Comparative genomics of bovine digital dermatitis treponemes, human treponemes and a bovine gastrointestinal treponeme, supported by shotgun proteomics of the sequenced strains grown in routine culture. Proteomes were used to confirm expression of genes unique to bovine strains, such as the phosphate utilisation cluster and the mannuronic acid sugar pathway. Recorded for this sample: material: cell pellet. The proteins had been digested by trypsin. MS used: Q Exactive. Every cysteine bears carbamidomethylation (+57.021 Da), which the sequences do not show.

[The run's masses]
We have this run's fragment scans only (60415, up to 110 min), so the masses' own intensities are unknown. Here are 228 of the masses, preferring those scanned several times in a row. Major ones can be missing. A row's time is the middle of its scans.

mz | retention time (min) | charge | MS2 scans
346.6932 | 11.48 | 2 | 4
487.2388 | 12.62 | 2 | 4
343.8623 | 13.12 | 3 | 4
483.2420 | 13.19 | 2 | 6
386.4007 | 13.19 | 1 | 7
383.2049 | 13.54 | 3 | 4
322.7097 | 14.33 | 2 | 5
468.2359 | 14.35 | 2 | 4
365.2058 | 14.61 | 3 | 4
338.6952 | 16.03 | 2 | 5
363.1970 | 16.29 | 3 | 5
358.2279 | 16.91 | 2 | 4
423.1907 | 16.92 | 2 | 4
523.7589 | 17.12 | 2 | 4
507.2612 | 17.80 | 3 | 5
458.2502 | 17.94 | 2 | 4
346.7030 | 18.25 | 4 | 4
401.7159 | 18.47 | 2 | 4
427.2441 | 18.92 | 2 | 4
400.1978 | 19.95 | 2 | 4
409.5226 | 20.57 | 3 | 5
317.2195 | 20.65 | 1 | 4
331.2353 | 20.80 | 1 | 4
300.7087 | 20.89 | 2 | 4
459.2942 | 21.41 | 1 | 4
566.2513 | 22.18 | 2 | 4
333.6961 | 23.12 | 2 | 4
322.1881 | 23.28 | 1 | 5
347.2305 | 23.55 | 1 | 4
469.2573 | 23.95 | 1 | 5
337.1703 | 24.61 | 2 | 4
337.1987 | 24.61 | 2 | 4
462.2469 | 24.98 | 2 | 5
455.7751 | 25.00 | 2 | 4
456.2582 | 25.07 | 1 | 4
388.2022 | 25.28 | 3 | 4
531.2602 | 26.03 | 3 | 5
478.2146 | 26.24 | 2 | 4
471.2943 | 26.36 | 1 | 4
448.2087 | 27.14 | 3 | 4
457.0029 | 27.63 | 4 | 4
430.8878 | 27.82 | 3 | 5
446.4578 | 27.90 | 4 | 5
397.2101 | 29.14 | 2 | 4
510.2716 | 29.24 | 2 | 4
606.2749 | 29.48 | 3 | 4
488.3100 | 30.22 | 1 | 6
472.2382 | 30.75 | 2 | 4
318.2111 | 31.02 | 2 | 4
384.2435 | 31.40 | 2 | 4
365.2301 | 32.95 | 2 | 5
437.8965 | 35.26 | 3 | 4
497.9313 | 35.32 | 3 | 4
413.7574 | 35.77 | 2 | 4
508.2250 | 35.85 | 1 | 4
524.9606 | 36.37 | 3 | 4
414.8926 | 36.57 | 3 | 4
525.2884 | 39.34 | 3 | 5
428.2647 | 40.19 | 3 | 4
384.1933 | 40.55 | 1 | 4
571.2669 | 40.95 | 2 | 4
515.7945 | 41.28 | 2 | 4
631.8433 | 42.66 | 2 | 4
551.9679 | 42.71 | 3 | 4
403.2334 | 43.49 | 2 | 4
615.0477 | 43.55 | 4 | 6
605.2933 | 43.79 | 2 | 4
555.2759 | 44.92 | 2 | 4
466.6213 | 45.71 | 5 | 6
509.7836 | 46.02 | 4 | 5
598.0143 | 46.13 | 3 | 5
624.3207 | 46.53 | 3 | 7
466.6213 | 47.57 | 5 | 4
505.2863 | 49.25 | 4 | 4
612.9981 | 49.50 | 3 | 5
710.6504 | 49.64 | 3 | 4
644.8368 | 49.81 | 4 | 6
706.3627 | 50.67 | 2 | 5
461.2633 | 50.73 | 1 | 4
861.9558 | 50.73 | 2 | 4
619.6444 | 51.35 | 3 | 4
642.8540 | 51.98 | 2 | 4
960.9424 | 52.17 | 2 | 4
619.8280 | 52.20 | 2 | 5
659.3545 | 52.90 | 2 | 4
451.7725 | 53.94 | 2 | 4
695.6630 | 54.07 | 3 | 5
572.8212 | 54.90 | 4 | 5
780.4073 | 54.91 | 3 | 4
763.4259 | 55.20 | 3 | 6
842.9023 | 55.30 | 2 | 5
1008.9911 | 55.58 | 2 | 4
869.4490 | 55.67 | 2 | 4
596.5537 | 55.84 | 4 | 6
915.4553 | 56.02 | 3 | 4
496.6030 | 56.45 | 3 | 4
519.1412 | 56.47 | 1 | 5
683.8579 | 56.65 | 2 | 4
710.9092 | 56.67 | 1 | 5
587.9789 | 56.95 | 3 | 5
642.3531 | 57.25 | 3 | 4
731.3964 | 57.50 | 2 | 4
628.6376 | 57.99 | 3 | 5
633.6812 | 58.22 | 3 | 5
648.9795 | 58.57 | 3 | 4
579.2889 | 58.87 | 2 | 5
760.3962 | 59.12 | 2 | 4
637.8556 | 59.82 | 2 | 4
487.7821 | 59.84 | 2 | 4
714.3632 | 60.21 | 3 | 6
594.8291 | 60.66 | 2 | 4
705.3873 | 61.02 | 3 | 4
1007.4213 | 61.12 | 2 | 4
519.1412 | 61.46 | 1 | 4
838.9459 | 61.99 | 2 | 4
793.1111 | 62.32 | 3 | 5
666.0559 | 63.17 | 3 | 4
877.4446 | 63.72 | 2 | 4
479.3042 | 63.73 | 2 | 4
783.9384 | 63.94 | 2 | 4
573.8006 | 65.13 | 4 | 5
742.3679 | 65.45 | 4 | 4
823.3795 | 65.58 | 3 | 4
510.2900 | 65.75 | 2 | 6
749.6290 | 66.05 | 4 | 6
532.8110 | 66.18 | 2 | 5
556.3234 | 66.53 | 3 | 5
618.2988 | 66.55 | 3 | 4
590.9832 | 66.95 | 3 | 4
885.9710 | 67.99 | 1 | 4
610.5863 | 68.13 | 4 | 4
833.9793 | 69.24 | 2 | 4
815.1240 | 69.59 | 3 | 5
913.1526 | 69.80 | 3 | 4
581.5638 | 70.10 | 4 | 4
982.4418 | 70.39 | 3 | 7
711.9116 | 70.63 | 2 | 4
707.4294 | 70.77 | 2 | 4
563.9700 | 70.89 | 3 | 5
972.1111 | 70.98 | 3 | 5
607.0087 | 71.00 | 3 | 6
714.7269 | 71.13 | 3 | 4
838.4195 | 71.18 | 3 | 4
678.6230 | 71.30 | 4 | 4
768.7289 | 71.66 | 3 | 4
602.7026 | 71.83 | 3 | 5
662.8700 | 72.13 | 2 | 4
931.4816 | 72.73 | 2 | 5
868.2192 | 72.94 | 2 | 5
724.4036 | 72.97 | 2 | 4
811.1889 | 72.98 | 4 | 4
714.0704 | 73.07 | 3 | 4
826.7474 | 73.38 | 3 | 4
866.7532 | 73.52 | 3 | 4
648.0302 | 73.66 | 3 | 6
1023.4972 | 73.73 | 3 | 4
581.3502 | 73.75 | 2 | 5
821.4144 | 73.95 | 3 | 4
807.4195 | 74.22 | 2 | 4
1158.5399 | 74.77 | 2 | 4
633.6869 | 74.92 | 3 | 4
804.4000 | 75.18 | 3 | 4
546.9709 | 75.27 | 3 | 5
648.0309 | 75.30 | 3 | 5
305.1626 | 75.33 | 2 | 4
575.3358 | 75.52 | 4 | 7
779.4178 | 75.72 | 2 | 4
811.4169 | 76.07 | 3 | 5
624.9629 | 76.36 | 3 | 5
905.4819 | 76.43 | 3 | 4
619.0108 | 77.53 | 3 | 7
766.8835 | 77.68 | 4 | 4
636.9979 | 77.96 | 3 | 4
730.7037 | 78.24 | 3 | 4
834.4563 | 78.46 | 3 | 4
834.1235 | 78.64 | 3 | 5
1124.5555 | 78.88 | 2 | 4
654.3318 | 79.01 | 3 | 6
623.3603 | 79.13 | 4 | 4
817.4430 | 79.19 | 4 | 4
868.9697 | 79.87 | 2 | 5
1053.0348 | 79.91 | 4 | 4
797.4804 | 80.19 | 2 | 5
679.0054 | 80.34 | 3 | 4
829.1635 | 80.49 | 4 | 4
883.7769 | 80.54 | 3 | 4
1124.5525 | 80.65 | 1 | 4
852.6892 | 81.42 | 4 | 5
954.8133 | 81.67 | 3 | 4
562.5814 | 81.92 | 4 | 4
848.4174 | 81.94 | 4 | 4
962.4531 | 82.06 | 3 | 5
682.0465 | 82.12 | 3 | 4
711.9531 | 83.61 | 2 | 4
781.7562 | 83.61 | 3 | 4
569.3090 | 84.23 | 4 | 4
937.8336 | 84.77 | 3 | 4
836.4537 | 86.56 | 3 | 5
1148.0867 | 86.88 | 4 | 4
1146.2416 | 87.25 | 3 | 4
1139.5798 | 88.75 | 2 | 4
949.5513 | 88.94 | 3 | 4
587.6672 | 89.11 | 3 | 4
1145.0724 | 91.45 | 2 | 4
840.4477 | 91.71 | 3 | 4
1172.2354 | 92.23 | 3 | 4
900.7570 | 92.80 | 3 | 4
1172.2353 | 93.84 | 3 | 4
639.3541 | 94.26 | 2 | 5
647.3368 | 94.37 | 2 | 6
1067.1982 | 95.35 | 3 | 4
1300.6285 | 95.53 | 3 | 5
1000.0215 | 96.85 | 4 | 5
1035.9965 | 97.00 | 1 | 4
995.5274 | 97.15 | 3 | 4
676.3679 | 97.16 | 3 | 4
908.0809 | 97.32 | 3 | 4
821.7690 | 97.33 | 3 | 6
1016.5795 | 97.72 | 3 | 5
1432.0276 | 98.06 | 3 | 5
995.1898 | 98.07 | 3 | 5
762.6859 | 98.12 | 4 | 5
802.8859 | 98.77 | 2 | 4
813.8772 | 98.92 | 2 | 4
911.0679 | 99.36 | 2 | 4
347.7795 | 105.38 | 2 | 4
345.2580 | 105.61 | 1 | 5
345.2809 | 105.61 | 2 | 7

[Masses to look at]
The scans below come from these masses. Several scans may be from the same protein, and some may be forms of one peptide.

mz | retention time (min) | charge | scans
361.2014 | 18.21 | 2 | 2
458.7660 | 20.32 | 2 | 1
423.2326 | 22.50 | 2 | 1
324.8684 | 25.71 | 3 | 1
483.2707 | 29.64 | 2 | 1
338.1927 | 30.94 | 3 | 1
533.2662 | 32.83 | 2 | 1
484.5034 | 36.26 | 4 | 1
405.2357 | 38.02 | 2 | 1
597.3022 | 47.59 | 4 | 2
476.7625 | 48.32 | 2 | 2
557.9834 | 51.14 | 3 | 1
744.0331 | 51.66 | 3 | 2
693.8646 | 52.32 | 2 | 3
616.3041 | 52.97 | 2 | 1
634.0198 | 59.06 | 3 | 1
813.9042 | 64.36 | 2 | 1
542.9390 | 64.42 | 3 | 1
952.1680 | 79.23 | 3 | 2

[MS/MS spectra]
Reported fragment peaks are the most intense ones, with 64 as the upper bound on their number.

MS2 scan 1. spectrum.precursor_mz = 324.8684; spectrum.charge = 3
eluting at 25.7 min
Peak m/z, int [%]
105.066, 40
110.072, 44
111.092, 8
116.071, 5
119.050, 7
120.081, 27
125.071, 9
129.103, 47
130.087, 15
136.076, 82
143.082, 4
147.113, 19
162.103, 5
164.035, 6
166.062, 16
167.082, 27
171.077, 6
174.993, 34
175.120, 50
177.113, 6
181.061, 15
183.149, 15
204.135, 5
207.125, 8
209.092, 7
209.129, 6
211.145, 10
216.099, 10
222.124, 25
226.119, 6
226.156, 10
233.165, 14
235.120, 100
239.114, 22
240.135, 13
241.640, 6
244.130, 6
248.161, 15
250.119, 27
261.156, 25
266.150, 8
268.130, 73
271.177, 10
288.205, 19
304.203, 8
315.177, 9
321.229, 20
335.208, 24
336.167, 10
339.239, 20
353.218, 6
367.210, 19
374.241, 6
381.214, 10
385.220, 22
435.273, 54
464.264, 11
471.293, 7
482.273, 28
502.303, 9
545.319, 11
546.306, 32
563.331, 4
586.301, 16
Peak annotations:
ion	m/z
b2-17(2+)	105.066
y1-18	129.103
y1-17	130.087
imm Y	136.076
y1	147.113
b2-17	209.129
b2	226.156
y2-17	244.130
y2	261.156
b3-18	321.229
b3	339.239
y3	374.241
y4	471.293
b4	502.303
Match: KPIYPLNK
P(correct): 99%

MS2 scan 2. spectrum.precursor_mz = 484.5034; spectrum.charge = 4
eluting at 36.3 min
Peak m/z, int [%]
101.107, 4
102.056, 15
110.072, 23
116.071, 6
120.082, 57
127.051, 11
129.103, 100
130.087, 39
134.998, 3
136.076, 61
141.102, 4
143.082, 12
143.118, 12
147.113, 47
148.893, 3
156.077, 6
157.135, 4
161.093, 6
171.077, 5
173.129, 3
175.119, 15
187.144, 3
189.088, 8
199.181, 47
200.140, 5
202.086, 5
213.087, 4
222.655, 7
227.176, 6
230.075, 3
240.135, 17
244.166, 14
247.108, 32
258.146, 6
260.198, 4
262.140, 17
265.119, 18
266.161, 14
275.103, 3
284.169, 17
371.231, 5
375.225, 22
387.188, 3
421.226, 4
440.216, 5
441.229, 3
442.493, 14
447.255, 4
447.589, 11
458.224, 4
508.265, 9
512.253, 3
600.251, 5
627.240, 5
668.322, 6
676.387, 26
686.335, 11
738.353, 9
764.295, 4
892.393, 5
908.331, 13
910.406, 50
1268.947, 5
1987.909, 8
Peak annotations:
ion	m/z
imm K	101.107
a1	102.056
imm H	110.072
y1-18	129.103
y1-17	130.087
y1	147.113
b2-18	240.135
b2	258.146
y2-18	266.161
y2	284.169
b3	387.188
y3	421.226
b4-18	440.216
b4	458.224
y4	508.265
y9(2+)	512.253
b6-18	668.322
b6	686.335
y6	738.353
y8-18	892.393
y8	910.406
Match: EKEADLILIGDTESHHK
P(correct): 99%

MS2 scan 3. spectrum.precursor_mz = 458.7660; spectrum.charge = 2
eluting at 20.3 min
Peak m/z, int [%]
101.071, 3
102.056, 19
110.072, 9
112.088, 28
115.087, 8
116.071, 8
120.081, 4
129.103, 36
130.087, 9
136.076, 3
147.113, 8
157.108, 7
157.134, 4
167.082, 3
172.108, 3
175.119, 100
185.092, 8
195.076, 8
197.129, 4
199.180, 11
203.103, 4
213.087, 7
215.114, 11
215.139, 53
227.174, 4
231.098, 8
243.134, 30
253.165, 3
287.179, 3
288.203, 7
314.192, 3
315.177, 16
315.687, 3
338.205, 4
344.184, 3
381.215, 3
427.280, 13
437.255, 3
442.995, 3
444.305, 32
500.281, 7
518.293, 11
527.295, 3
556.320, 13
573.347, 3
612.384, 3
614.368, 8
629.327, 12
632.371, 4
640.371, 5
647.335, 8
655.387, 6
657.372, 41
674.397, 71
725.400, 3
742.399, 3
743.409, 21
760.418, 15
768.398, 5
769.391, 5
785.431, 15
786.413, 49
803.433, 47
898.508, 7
Peak annotations:
ion	m/z
imm E	102.056
imm R-17	112.088
y1-18	157.108
y1	175.119
int ET-28	203.103
int ET-18	213.087
a2	215.139
int ET	231.098
b2	243.134
y4(2+)	287.179
y2-17	314.192
b3	344.184
y3-17	427.280
y3	444.305
int TELR	500.281
y4-17	556.320
y4	573.347
y5-17	657.372
y5	674.397
y6-18	785.431
y6-17	786.413
y6	803.433
Match: IETELRR
P(correct): 98%

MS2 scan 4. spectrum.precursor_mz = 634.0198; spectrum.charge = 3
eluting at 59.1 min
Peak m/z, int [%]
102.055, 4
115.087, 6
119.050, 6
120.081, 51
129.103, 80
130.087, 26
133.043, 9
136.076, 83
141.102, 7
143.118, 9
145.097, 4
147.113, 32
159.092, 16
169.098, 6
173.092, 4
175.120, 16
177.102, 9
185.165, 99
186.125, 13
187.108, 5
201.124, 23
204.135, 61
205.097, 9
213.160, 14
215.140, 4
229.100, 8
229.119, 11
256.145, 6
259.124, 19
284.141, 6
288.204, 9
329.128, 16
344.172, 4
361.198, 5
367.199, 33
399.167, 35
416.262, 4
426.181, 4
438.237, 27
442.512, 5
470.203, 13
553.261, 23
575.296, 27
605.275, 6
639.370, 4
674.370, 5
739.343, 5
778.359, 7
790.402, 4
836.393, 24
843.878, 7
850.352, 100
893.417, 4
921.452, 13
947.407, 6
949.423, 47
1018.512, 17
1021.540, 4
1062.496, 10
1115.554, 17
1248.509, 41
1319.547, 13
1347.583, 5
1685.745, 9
Peak annotations: -
Match: unassigned
Seems to contain ions of: IVGFRVDCDPWDAYGK [z=3] - y1 147.113, y2 204.135, b2 213.160, y3 367.199, y4 438.237, y5 553.261, y6 739.343, y7 836.393, y14 1685.745

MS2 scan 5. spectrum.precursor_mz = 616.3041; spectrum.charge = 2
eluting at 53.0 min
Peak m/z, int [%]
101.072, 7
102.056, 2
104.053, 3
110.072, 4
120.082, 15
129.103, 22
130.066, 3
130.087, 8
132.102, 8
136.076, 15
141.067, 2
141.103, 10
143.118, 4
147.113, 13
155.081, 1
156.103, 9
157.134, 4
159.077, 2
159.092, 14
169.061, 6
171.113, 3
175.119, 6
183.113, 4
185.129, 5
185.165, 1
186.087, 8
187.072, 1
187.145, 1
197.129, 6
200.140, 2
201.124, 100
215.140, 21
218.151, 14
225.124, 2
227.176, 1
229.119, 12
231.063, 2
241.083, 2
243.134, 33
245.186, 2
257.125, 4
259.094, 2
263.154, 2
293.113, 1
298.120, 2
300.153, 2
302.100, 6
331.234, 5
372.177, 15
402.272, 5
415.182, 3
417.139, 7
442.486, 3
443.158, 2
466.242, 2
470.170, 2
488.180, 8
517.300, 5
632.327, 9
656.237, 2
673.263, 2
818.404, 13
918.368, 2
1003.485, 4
Peak annotations:
ion	m/z
imm Q	101.072
y1-18	129.103
y1-17	130.087
int IG-28	143.118
y1	147.113
int AI-28	157.134
int DA-28	159.077
imm W	159.092
int IG	171.113
int AI	185.129
int GQ	186.087
int DA	187.072
y2-18	200.140
a2	201.124
y2	218.151
b2	229.119
int DD	231.063
int DDA	302.100
y3	331.234
y4	402.272
int DDAI	415.182
int WDD	417.139
int WDDA	488.180
y5	517.300
y6	632.327
y7	818.404
y9	1003.485
Match: DIGQWDDAIAK
P(correct): 99%

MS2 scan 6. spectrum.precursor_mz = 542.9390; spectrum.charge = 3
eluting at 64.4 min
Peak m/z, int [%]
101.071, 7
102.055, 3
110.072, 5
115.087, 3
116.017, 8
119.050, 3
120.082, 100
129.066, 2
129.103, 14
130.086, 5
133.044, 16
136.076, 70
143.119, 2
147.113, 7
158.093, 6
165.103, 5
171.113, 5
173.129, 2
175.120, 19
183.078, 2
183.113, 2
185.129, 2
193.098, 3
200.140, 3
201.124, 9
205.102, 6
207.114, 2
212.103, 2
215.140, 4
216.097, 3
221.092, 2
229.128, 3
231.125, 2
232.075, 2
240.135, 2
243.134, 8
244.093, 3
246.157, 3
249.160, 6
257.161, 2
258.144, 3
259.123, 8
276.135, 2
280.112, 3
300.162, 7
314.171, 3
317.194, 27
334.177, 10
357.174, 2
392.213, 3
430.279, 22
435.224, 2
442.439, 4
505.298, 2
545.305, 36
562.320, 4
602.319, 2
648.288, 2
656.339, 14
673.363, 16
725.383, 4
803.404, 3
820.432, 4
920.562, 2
Peak annotations:
ion	m/z
imm Q	101.071
imm E	102.055
imm F	120.082
imm C(cam)	133.044
imm Y	136.076
a2	143.119
y1-17	158.093
b2	171.113
y1	175.120
int IA	185.129
int GY-28	193.098
int LE-28	215.140
int QD-28	216.097
int GY	221.092
y2-17	229.128
int AC	232.075
int LE	243.134
int QD	244.093
y2	246.157
int FQ	276.135
int LEA	314.171
y3	317.194
b3	334.177
y4	430.279
y5	545.305
y6-17	656.339
y6	673.363
y7-17	803.404
y7	820.432
Match: LGYLEACFQDIAAR
P(correct): 99%

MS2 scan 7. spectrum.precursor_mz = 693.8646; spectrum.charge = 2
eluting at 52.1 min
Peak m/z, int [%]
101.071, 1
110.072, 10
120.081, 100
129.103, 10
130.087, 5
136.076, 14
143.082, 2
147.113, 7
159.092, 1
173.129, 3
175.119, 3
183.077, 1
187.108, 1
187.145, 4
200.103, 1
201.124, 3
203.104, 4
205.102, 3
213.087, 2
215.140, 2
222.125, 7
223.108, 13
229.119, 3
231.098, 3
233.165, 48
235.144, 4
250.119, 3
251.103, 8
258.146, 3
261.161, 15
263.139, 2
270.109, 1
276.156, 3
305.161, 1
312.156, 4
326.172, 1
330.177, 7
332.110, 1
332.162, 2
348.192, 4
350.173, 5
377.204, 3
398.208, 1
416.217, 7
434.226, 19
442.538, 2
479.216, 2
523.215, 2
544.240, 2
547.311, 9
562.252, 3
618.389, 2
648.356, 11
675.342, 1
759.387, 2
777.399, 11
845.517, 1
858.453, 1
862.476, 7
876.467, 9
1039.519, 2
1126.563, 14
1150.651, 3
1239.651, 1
Peak annotations:
ion	m/z
imm F	120.081
y1-18	129.103
y1-17	130.087
imm Y	136.076
y1	147.113
int LS-28	173.129
int TI-28	187.145
int LS	201.124
int ET-28	203.104
int ET-18	213.087
int TI	215.140
int SY-28	223.108
int VE	229.119
int ET	231.098
a2	233.165
int YV-28	235.144
int SY	251.103
y2-18	258.146
b2	261.161
int YV	263.139
y2	276.156
b3-18	330.177
int SYV-18	332.162
b3	348.192
int SYV	350.173
y3	377.204
y4-18	416.217
y4	434.226
int SYVE	479.216
y5	547.311
y6	648.356
y7-18	759.387
y7	777.399
y8-18	858.453
y8	876.467
y10	1126.563
y11	1239.651
Match: FLSYVETIGTEK
P(correct): 99%

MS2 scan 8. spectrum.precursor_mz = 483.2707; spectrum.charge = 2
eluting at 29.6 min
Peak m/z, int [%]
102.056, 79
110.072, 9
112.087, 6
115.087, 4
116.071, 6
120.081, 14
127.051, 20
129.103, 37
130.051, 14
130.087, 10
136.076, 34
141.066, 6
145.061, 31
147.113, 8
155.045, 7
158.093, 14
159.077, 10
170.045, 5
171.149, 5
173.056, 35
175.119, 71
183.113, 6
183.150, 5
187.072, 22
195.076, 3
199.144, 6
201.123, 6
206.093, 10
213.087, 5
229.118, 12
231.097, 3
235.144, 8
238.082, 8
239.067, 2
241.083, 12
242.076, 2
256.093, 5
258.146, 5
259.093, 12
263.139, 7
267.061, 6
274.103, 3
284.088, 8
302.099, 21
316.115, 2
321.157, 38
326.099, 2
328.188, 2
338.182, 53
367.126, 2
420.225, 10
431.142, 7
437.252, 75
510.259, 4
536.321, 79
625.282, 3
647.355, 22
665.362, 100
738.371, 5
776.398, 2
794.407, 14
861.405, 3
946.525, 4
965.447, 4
Peak annotations:
ion	m/z
imm E	102.056
imm F	120.081
y1-18	129.103
y1-17	130.087
y1	147.113
y2-18	258.146
y4	510.259
y5	625.282
y6	738.371
Match: KVLDFSEK
P(correct): 90%
Probable co-eluting peptide: DGEEVVYR [z=2] - b2 173.056, y1 175.119, b3 302.099, y2 338.182, b4 431.142, y3 437.252, y4 536.321, y5 665.362, y6 794.407

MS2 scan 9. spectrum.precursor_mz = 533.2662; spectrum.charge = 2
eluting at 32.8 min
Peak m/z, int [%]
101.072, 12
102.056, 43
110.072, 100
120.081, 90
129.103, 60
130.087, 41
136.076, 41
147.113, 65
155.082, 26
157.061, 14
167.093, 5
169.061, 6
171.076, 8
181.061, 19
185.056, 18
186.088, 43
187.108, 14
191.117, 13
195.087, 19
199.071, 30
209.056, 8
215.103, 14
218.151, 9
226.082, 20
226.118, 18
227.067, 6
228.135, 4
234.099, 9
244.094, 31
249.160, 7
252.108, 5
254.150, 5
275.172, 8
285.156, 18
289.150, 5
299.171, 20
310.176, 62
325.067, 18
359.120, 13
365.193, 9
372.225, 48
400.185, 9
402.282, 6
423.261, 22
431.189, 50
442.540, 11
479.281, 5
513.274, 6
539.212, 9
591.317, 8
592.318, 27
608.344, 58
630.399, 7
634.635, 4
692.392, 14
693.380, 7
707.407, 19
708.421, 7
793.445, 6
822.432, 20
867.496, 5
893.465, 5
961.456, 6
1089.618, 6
Peak annotations:
ion	m/z
imm Q	101.072
imm E	102.056
y1-18	129.103
y1-17	130.087
imm Y	136.076
y1	147.113
b2-18	226.082
b2-17	227.067
b2	244.094
int VGQ	285.156
int GQL	299.171
y2	310.176
b3	359.120
int DVGQ	400.185
y3	423.261
y5-17	591.317
y5	608.344
y6	707.407
y7	822.432
Match: NEDVGQLYK
P(correct): 99%
Probable co-eluting peptide: HGGLLNVPGAK [z=2] - b2 195.087, y2 218.151, b3 252.108, y3 275.172, b4 365.193, y4 372.225, b6 592.318

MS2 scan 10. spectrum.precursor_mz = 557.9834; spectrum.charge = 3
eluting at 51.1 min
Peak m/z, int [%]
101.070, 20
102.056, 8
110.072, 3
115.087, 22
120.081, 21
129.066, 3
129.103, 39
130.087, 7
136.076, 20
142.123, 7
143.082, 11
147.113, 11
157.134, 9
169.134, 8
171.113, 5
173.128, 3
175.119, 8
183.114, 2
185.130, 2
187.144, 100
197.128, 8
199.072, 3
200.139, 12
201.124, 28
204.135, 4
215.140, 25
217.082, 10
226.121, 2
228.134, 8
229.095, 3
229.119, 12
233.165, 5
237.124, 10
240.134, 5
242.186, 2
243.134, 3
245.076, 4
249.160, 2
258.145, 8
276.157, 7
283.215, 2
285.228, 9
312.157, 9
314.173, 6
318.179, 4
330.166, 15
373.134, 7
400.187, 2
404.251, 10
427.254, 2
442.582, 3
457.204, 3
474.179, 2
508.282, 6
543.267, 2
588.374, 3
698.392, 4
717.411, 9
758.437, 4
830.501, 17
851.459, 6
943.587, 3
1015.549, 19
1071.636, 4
Peak annotations:
ion	m/z
y1-18	129.103
y1-17	130.087
y1	147.113
a2	187.144
b2-18	197.128
y2	204.135
b2	215.140
int IGG	228.134
int GGN	229.095
b3-18	312.157
y3	318.179
b3	330.166
int GNLD	400.187
y10(2+)	508.282
y10	1015.549
Match: TLDITIGGNLDKINGK
P(correct): 90%

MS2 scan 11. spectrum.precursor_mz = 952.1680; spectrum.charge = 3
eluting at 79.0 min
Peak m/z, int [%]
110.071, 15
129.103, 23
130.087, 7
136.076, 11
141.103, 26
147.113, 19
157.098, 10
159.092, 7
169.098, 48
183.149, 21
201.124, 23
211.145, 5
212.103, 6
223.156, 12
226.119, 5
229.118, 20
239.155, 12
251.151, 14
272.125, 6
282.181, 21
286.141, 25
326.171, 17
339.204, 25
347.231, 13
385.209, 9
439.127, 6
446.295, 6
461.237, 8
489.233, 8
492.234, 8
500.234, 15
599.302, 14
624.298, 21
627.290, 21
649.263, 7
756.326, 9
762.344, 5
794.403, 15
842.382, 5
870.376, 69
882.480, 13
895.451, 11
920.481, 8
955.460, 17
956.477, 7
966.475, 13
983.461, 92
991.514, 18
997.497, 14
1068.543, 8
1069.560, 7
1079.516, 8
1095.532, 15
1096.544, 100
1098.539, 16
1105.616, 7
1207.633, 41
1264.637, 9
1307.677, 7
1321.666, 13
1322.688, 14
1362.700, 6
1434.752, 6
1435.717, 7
Peak annotations:
ion	m/z
imm H	110.071
y1-18	129.103
y1-17	130.087
imm Y	136.076
int PA-28	141.103
y1	147.113
int GV	157.098
int PA	169.098
int LP-28	183.149
int VT	201.124
int LP	211.145
int NP	212.103
a2	223.156
int LD	229.118
b2	251.151
int LPA	282.181
int PLD	326.171
int PALG	339.204
y3	347.231
int DYC	439.127
y4	446.295
int PLDY	489.233
b9(2+)	492.234
b6	627.290
int PLDYC	649.263
b7	756.326
a8	842.382
b8	870.376
y7	882.480
a9	955.460
b9	983.461
y8	997.497
b20(2+)	1068.543
b10-17	1079.516
b10	1096.544
y10	1207.633
b12	1264.637
b14	1434.752
Match: HIGFGDENLLPALGVNPLDYCIVTVK
P(correct): 99%

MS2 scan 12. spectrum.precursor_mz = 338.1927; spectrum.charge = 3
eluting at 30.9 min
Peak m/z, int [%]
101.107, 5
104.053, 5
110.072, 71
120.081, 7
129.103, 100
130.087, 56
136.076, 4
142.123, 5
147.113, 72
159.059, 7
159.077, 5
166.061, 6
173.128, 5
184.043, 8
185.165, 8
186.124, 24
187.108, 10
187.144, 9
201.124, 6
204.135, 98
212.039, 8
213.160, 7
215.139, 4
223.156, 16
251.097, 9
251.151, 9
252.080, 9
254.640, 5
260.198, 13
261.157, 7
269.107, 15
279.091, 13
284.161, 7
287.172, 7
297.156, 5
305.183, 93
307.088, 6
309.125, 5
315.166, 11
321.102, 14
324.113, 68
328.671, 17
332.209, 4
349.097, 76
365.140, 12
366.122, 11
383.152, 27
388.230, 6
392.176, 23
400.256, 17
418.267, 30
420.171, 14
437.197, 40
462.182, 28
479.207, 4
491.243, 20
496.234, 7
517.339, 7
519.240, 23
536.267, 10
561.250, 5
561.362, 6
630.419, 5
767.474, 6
Peak annotations:
ion	m/z
imm K	101.107
imm M	104.053
imm H	110.072
y1-18	129.103
y1-17	130.087
y1	147.113
int TG	159.077
int IV-28	185.165
y2-18	186.124
y2-17	187.108
int LT-28	187.144
y4-17(2+)	201.124
y2	204.135
int IV	213.160
int LT	215.139
int HI-28	223.156
int HI	251.151
int MH	269.107
y3-18	287.172
y3	305.183
b3-18	365.140
b3-17	366.122
b3	383.152
y4-18	400.256
y4	418.267
b4-17	479.207
b4	496.234
y5	517.339
y6	630.419
y7	767.474
Match: NMHIVLTGK
P(correct): 99%

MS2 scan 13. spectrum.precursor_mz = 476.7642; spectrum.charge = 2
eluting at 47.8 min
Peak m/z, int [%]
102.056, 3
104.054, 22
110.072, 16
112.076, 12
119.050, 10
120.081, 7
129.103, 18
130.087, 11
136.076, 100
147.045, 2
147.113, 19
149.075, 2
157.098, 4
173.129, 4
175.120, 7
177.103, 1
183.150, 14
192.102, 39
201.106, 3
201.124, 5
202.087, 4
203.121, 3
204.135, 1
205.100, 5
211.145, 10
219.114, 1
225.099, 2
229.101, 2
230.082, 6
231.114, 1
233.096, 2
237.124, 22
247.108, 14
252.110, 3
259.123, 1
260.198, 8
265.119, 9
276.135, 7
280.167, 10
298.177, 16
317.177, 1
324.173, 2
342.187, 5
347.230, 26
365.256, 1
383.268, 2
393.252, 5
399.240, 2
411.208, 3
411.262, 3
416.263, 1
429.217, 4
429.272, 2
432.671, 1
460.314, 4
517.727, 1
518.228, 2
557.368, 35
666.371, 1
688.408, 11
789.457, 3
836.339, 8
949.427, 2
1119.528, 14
Peak annotations:
ion	m/z
imm M	104.054
y1-18	129.103
y1-17	130.087
imm Y	136.076
y1	147.113
int IS-28	173.129
int PI-28	183.150
int MP-28	201.106
int IS	201.124
int TM-28	205.100
int PI	211.145
int MP	229.101
int TM	233.096
a2	237.124
b2-18	247.108
y2	260.198
b2	265.119
int PIS-18	280.167
int PIS	298.177
int MPI	342.187
y3	347.230
int PISL	411.262
int MPIS	429.217
y4	460.314
y5	557.368
y6	688.408
y7	789.457
Match: YTMPISLK
P(correct): 99%

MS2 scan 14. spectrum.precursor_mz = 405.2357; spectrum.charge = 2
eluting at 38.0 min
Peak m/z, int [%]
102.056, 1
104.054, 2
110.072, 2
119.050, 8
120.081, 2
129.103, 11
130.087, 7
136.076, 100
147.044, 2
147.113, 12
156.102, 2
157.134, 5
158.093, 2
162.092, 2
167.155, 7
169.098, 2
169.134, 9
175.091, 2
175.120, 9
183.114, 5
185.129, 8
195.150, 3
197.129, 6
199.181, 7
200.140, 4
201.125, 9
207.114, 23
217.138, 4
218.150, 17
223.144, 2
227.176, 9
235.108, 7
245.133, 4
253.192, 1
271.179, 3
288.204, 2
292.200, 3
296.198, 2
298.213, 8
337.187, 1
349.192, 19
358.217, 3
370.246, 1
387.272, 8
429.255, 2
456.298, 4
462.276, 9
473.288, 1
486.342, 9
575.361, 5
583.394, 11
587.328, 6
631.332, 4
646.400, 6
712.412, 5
Peak annotations:
ion	m/z
imm M	104.054
y1-18	129.103
y1-17	130.087
imm Y	136.076
y1	147.113
int AI-28	157.134
int AI	185.129
int II-28	199.181
y2-18	200.140
y2-17	201.125
a2	207.114
int IM-28	217.138
y2	218.150
int II	227.176
b2	235.108
int IM	245.133
int AII	298.213
y3	349.192
int IIM	358.217
int AIIM	429.255
y4	462.276
y5	575.361
y6	646.400
Match: YAIIMAK
P(correct): 98%

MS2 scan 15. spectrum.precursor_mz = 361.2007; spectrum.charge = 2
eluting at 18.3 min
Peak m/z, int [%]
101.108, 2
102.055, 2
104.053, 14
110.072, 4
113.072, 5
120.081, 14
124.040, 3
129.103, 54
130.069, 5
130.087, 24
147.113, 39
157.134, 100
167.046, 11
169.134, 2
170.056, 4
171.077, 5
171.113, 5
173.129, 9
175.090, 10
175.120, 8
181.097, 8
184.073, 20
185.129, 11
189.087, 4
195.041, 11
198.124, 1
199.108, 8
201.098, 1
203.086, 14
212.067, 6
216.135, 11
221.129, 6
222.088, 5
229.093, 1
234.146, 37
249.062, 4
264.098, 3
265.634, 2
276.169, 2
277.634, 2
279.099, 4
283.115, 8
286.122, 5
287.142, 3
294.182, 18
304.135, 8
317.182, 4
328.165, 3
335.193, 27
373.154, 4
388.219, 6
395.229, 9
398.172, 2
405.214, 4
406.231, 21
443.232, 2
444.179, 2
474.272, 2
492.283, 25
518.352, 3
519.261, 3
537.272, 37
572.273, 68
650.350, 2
Peak annotations:
ion	m/z
imm K	101.108
imm M	104.053
y1-18	129.103
y1-17	130.087
y1	147.113
a2	157.134
int TS-18	171.077
int MA-28	175.090
b2	185.129
int TS	189.087
int MA	203.086
y2-18	216.135
y2	234.146
int MAT-18	286.122
int MAT	304.135
y3-18	317.182
y3	335.193
y4-18	388.219
y4	406.231
y5-18	519.261
y5	537.272
y6	650.350
Match: AIMATSK
P(correct): 99%

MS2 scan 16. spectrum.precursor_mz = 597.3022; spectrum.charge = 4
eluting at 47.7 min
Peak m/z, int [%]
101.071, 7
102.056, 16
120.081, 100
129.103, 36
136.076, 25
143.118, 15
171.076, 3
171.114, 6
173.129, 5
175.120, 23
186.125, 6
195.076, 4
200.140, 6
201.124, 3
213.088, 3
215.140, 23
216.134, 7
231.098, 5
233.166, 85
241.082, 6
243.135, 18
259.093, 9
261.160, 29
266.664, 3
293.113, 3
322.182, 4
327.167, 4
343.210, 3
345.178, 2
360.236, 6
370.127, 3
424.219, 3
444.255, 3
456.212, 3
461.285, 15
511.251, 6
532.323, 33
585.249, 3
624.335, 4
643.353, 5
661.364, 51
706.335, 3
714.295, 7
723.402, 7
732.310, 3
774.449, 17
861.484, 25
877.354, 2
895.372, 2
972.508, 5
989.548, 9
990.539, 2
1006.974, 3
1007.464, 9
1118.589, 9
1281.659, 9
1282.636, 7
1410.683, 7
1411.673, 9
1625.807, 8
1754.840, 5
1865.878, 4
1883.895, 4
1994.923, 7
Peak annotations:
ion	m/z
imm Q	101.071
imm E	102.056
imm F	120.081
imm Y	136.076
int SL-28	173.129
y1	175.120
int GK	186.125
int SL	201.124
int IE-28	215.140
int SK	216.134
int EE-28	231.098
a2	233.166
int EE-18	241.082
int IE	243.135
int EE	259.093
b2	261.160
y5(2+)	266.664
int EY	293.113
y6-18(2+)	322.182
int ESK-18	327.167
y3-17	343.210
int ESK	345.178
y3	360.236
y4-17	444.255
y4	461.285
y5	532.323
y6-18	643.353
y6	661.364
y7	774.449
y8	861.484
y9-17	972.508
y9	989.548
y17(2+)	1006.974
y10	1118.589
y11	1281.659
y12	1410.683
y14	1625.807
y15	1754.840
y16-18	1865.878
y16	1883.895
y17-18	1994.923
Match: IFIEEESKEYEQSLEATGKR
P(correct): 99%
Probable co-eluting peptide: GIDSVVLSGGYK [z=2] - b2 171.114, y4 424.219, y5 511.251, y6 624.335, y7 723.402

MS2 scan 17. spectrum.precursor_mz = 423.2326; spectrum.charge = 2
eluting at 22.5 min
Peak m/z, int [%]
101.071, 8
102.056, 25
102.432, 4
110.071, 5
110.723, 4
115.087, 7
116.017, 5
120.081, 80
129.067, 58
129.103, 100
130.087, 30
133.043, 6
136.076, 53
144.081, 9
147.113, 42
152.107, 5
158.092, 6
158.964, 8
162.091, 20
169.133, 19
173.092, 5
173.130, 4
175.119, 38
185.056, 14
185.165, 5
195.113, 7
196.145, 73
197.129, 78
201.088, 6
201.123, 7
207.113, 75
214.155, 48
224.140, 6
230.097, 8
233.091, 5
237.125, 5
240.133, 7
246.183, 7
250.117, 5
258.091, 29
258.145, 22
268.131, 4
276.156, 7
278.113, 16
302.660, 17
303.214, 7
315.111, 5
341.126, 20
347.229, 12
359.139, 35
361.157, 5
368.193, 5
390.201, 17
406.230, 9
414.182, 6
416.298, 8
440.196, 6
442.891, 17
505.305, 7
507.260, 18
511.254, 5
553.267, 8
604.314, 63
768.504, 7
Peak annotations:
ion	m/z
a1	101.071
y1-18	129.103
y1-17	130.087
imm C(cam)	133.043
y1	147.113
a2	214.155
b2-18	224.140
y2	246.183
y5(2+)	302.660
int PCT-18	341.126
y3	347.229
int PCT	359.139
int CTV	361.157
y4	507.260
y5	604.314
Match: QIPCTVK
P(correct): 99%

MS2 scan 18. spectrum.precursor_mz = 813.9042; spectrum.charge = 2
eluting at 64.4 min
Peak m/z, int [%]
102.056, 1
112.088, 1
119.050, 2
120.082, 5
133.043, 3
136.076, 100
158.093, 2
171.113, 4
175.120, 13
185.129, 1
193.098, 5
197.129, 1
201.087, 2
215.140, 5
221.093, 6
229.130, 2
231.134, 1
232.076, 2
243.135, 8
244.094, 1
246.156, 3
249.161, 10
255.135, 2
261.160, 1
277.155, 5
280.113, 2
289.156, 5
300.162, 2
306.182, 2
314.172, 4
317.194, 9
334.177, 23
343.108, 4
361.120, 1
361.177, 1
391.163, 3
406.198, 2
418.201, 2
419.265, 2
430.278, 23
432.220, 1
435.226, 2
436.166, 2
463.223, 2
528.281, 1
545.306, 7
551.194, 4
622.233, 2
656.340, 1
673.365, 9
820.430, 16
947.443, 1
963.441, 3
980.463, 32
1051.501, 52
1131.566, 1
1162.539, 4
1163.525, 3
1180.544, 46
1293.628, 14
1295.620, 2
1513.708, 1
Same neutral mass as scan 6, at another charge and at about the same time. Shared peaks include that scan's b3, y1, y2, y3, y4, y5, y6 and y7.
Peak annotations:
ion	m/z
imm E	102.056
imm R-17	112.088
imm F	120.082
imm C(cam)	133.043
imm Y	136.076
y1-17	158.093
b2	171.113
y1	175.120
int IA	185.129
int GY-28	193.098
int EA	201.087
int LE-28	215.140
int GY	221.093
y2-17	229.130
int AC	232.076
int LE	243.135
int QD	244.094
y2	246.156
int YL-28	249.161
int YL	277.155
a3	306.182
int LEA	314.172
y3	317.194
b3	334.177
int EAC-18	343.108
int EAC	361.120
int FQD	391.163
int YLE	406.198
y4	430.278
int CFQ	436.166
int GYLE	463.223
y5-17	528.281
y5	545.306
int CFQD	551.194
y6-17	656.340
y6	673.365
y7	820.430
y8-17	963.441
y8	980.463
y9	1051.501
y10-18	1162.539
y10-17	1163.525
y10	1180.544
y11	1293.628
y13	1513.708
Match: LGYLEACFQDIAAR
P(correct): 99%

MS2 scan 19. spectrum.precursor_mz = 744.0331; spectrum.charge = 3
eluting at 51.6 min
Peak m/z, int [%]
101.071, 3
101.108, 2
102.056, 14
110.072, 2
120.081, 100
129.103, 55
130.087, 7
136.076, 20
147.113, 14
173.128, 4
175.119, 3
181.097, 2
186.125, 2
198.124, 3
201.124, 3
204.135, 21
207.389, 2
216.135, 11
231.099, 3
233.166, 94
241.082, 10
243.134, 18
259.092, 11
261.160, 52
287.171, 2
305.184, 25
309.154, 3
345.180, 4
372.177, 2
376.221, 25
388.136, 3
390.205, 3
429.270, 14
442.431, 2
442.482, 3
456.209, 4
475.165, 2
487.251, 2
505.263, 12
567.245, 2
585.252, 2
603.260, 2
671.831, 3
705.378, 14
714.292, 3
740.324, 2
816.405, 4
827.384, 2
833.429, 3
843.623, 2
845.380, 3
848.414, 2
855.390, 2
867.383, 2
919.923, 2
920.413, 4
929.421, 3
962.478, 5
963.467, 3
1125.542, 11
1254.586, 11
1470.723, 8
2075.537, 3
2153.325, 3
Against scan 16, this peptide measures about 156.10 Da lighter. Shared peaks include scan 16's b2. Moved by the same mass: that scan's y3 to 204.135 (y2 here), y4 to 305.184 (y3 here), y5 to 376.221 (y4 here), y6 to 505.263 (y5 here), y8 to 705.378 (y7 here).
Peak annotations:
ion	m/z
imm Q	101.071
imm K	101.108
imm E	102.056
imm F	120.081
y1-18	129.103
y1-17	130.087
imm Y	136.076
y1	147.113
int SL-28	173.128
y2-18	186.125
int SK-18	198.124
int SL	201.124
y2	204.135
int SK	216.135
int EE-28	231.099
a2	233.166
int EE-18	241.082
int IE	243.134
int EE	259.092
b2	261.160
y3-18	287.171
y3	305.184
int ESK	345.180
int IEE	372.177
y4	376.221
int EEE	388.136
int FIE	390.205
int EEES	475.165
y5-18	487.251
y5	505.263
y7	705.378
y8-17	816.405
y8	833.429
b7	848.414
y15-18(2+)	855.390
y16-18(2+)	919.923
y16-17(2+)	920.413
y9	962.478
b16(2+)	963.467
y10	1125.542
y11	1254.586
Match: IFIEEESKEYEQSLEATGK
P(correct): 99%

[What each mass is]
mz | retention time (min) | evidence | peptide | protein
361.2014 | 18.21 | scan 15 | AIMATSK | MlrC domain protein (A0A0B7GYH3)
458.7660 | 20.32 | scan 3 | IETELRR | Universal stress family protein (A0A0B7GYU9)
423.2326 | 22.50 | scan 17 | QIPCTVK | MlrC domain protein (A0A0B7GYH3)
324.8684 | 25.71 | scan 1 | KPIYPLNK | MlrC domain protein (A0A0B7GYH3)
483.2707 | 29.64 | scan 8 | KVLDFSEK | ornithine decarboxylase (A0A0B7GQF9)
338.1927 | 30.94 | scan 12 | NMHIVLTGK | MlrC domain protein (A0A0B7GYH3)
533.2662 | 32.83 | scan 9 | NEDVGQLYK | Universal stress family protein (A0A0B7GYU9)
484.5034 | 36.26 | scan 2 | EKEADLILIGDTESHHK | Universal stress family protein (A0A0B7GYU9)
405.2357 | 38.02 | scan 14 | YAIIMAK | Universal stress family protein (A0A0B7GYU9)
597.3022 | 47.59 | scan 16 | IFIEEESKEYEQSLEATGKR | Universal stress family protein (A0A0B7GYU9)
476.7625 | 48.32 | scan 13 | YTMPISLK | ornithine decarboxylase (A0A0B7GQF9)
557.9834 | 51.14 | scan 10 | TLDITIGGNLDKINGK | MlrC domain protein (A0A0B7GYH3)
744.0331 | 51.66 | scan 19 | IFIEEESKEYEQSLEATGK | Universal stress family protein (A0A0B7GYU9)
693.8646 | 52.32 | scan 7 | FLSYVETIGTEK | Universal stress family protein (A0A0B7GYU9)
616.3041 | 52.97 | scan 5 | DIGQWDDAIAK | ornithine decarboxylase (A0A0B7GQF9)
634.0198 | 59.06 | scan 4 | unassigned | -
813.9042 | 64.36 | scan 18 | LGYLEACFQDIAAR | MlrC domain protein (A0A0B7GYH3)
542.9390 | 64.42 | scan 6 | LGYLEACFQDIAAR | MlrC domain protein (A0A0B7GYH3)
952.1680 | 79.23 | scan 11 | HIGFGDENLLPALGVNPLDYCIVTVK | MlrC domain protein (A0A0B7GYH3)

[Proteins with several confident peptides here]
- Scans 1, 6, 10, 11, 12, 15, 17 and 18: 7 peptides of MlrC domain protein (TPHV1_200006, A0A0B7GYH3, Treponema phagedenis). These scans cover residues 363-385, 407-462 and 479-486 of its 492 residues.
- Scans 2, 3, 7, 9, 14, 16 and 19: 7 peptides of Universal stress family protein (FUT82_10575, A0A0B7GYU9, Treponema phagedenis). These scans cover residues 25-31, 56-87, 91-97, 110-126 and 152-160 of its 163 residues.
- Scans 5, 8 and 13: 3 peptides of ornithine decarboxylase (FUT82_06610, A0A0B7GQF9, Treponema phagedenis). These scans cover residues 14-21, 191-201 and 348-355 of its 389 residues.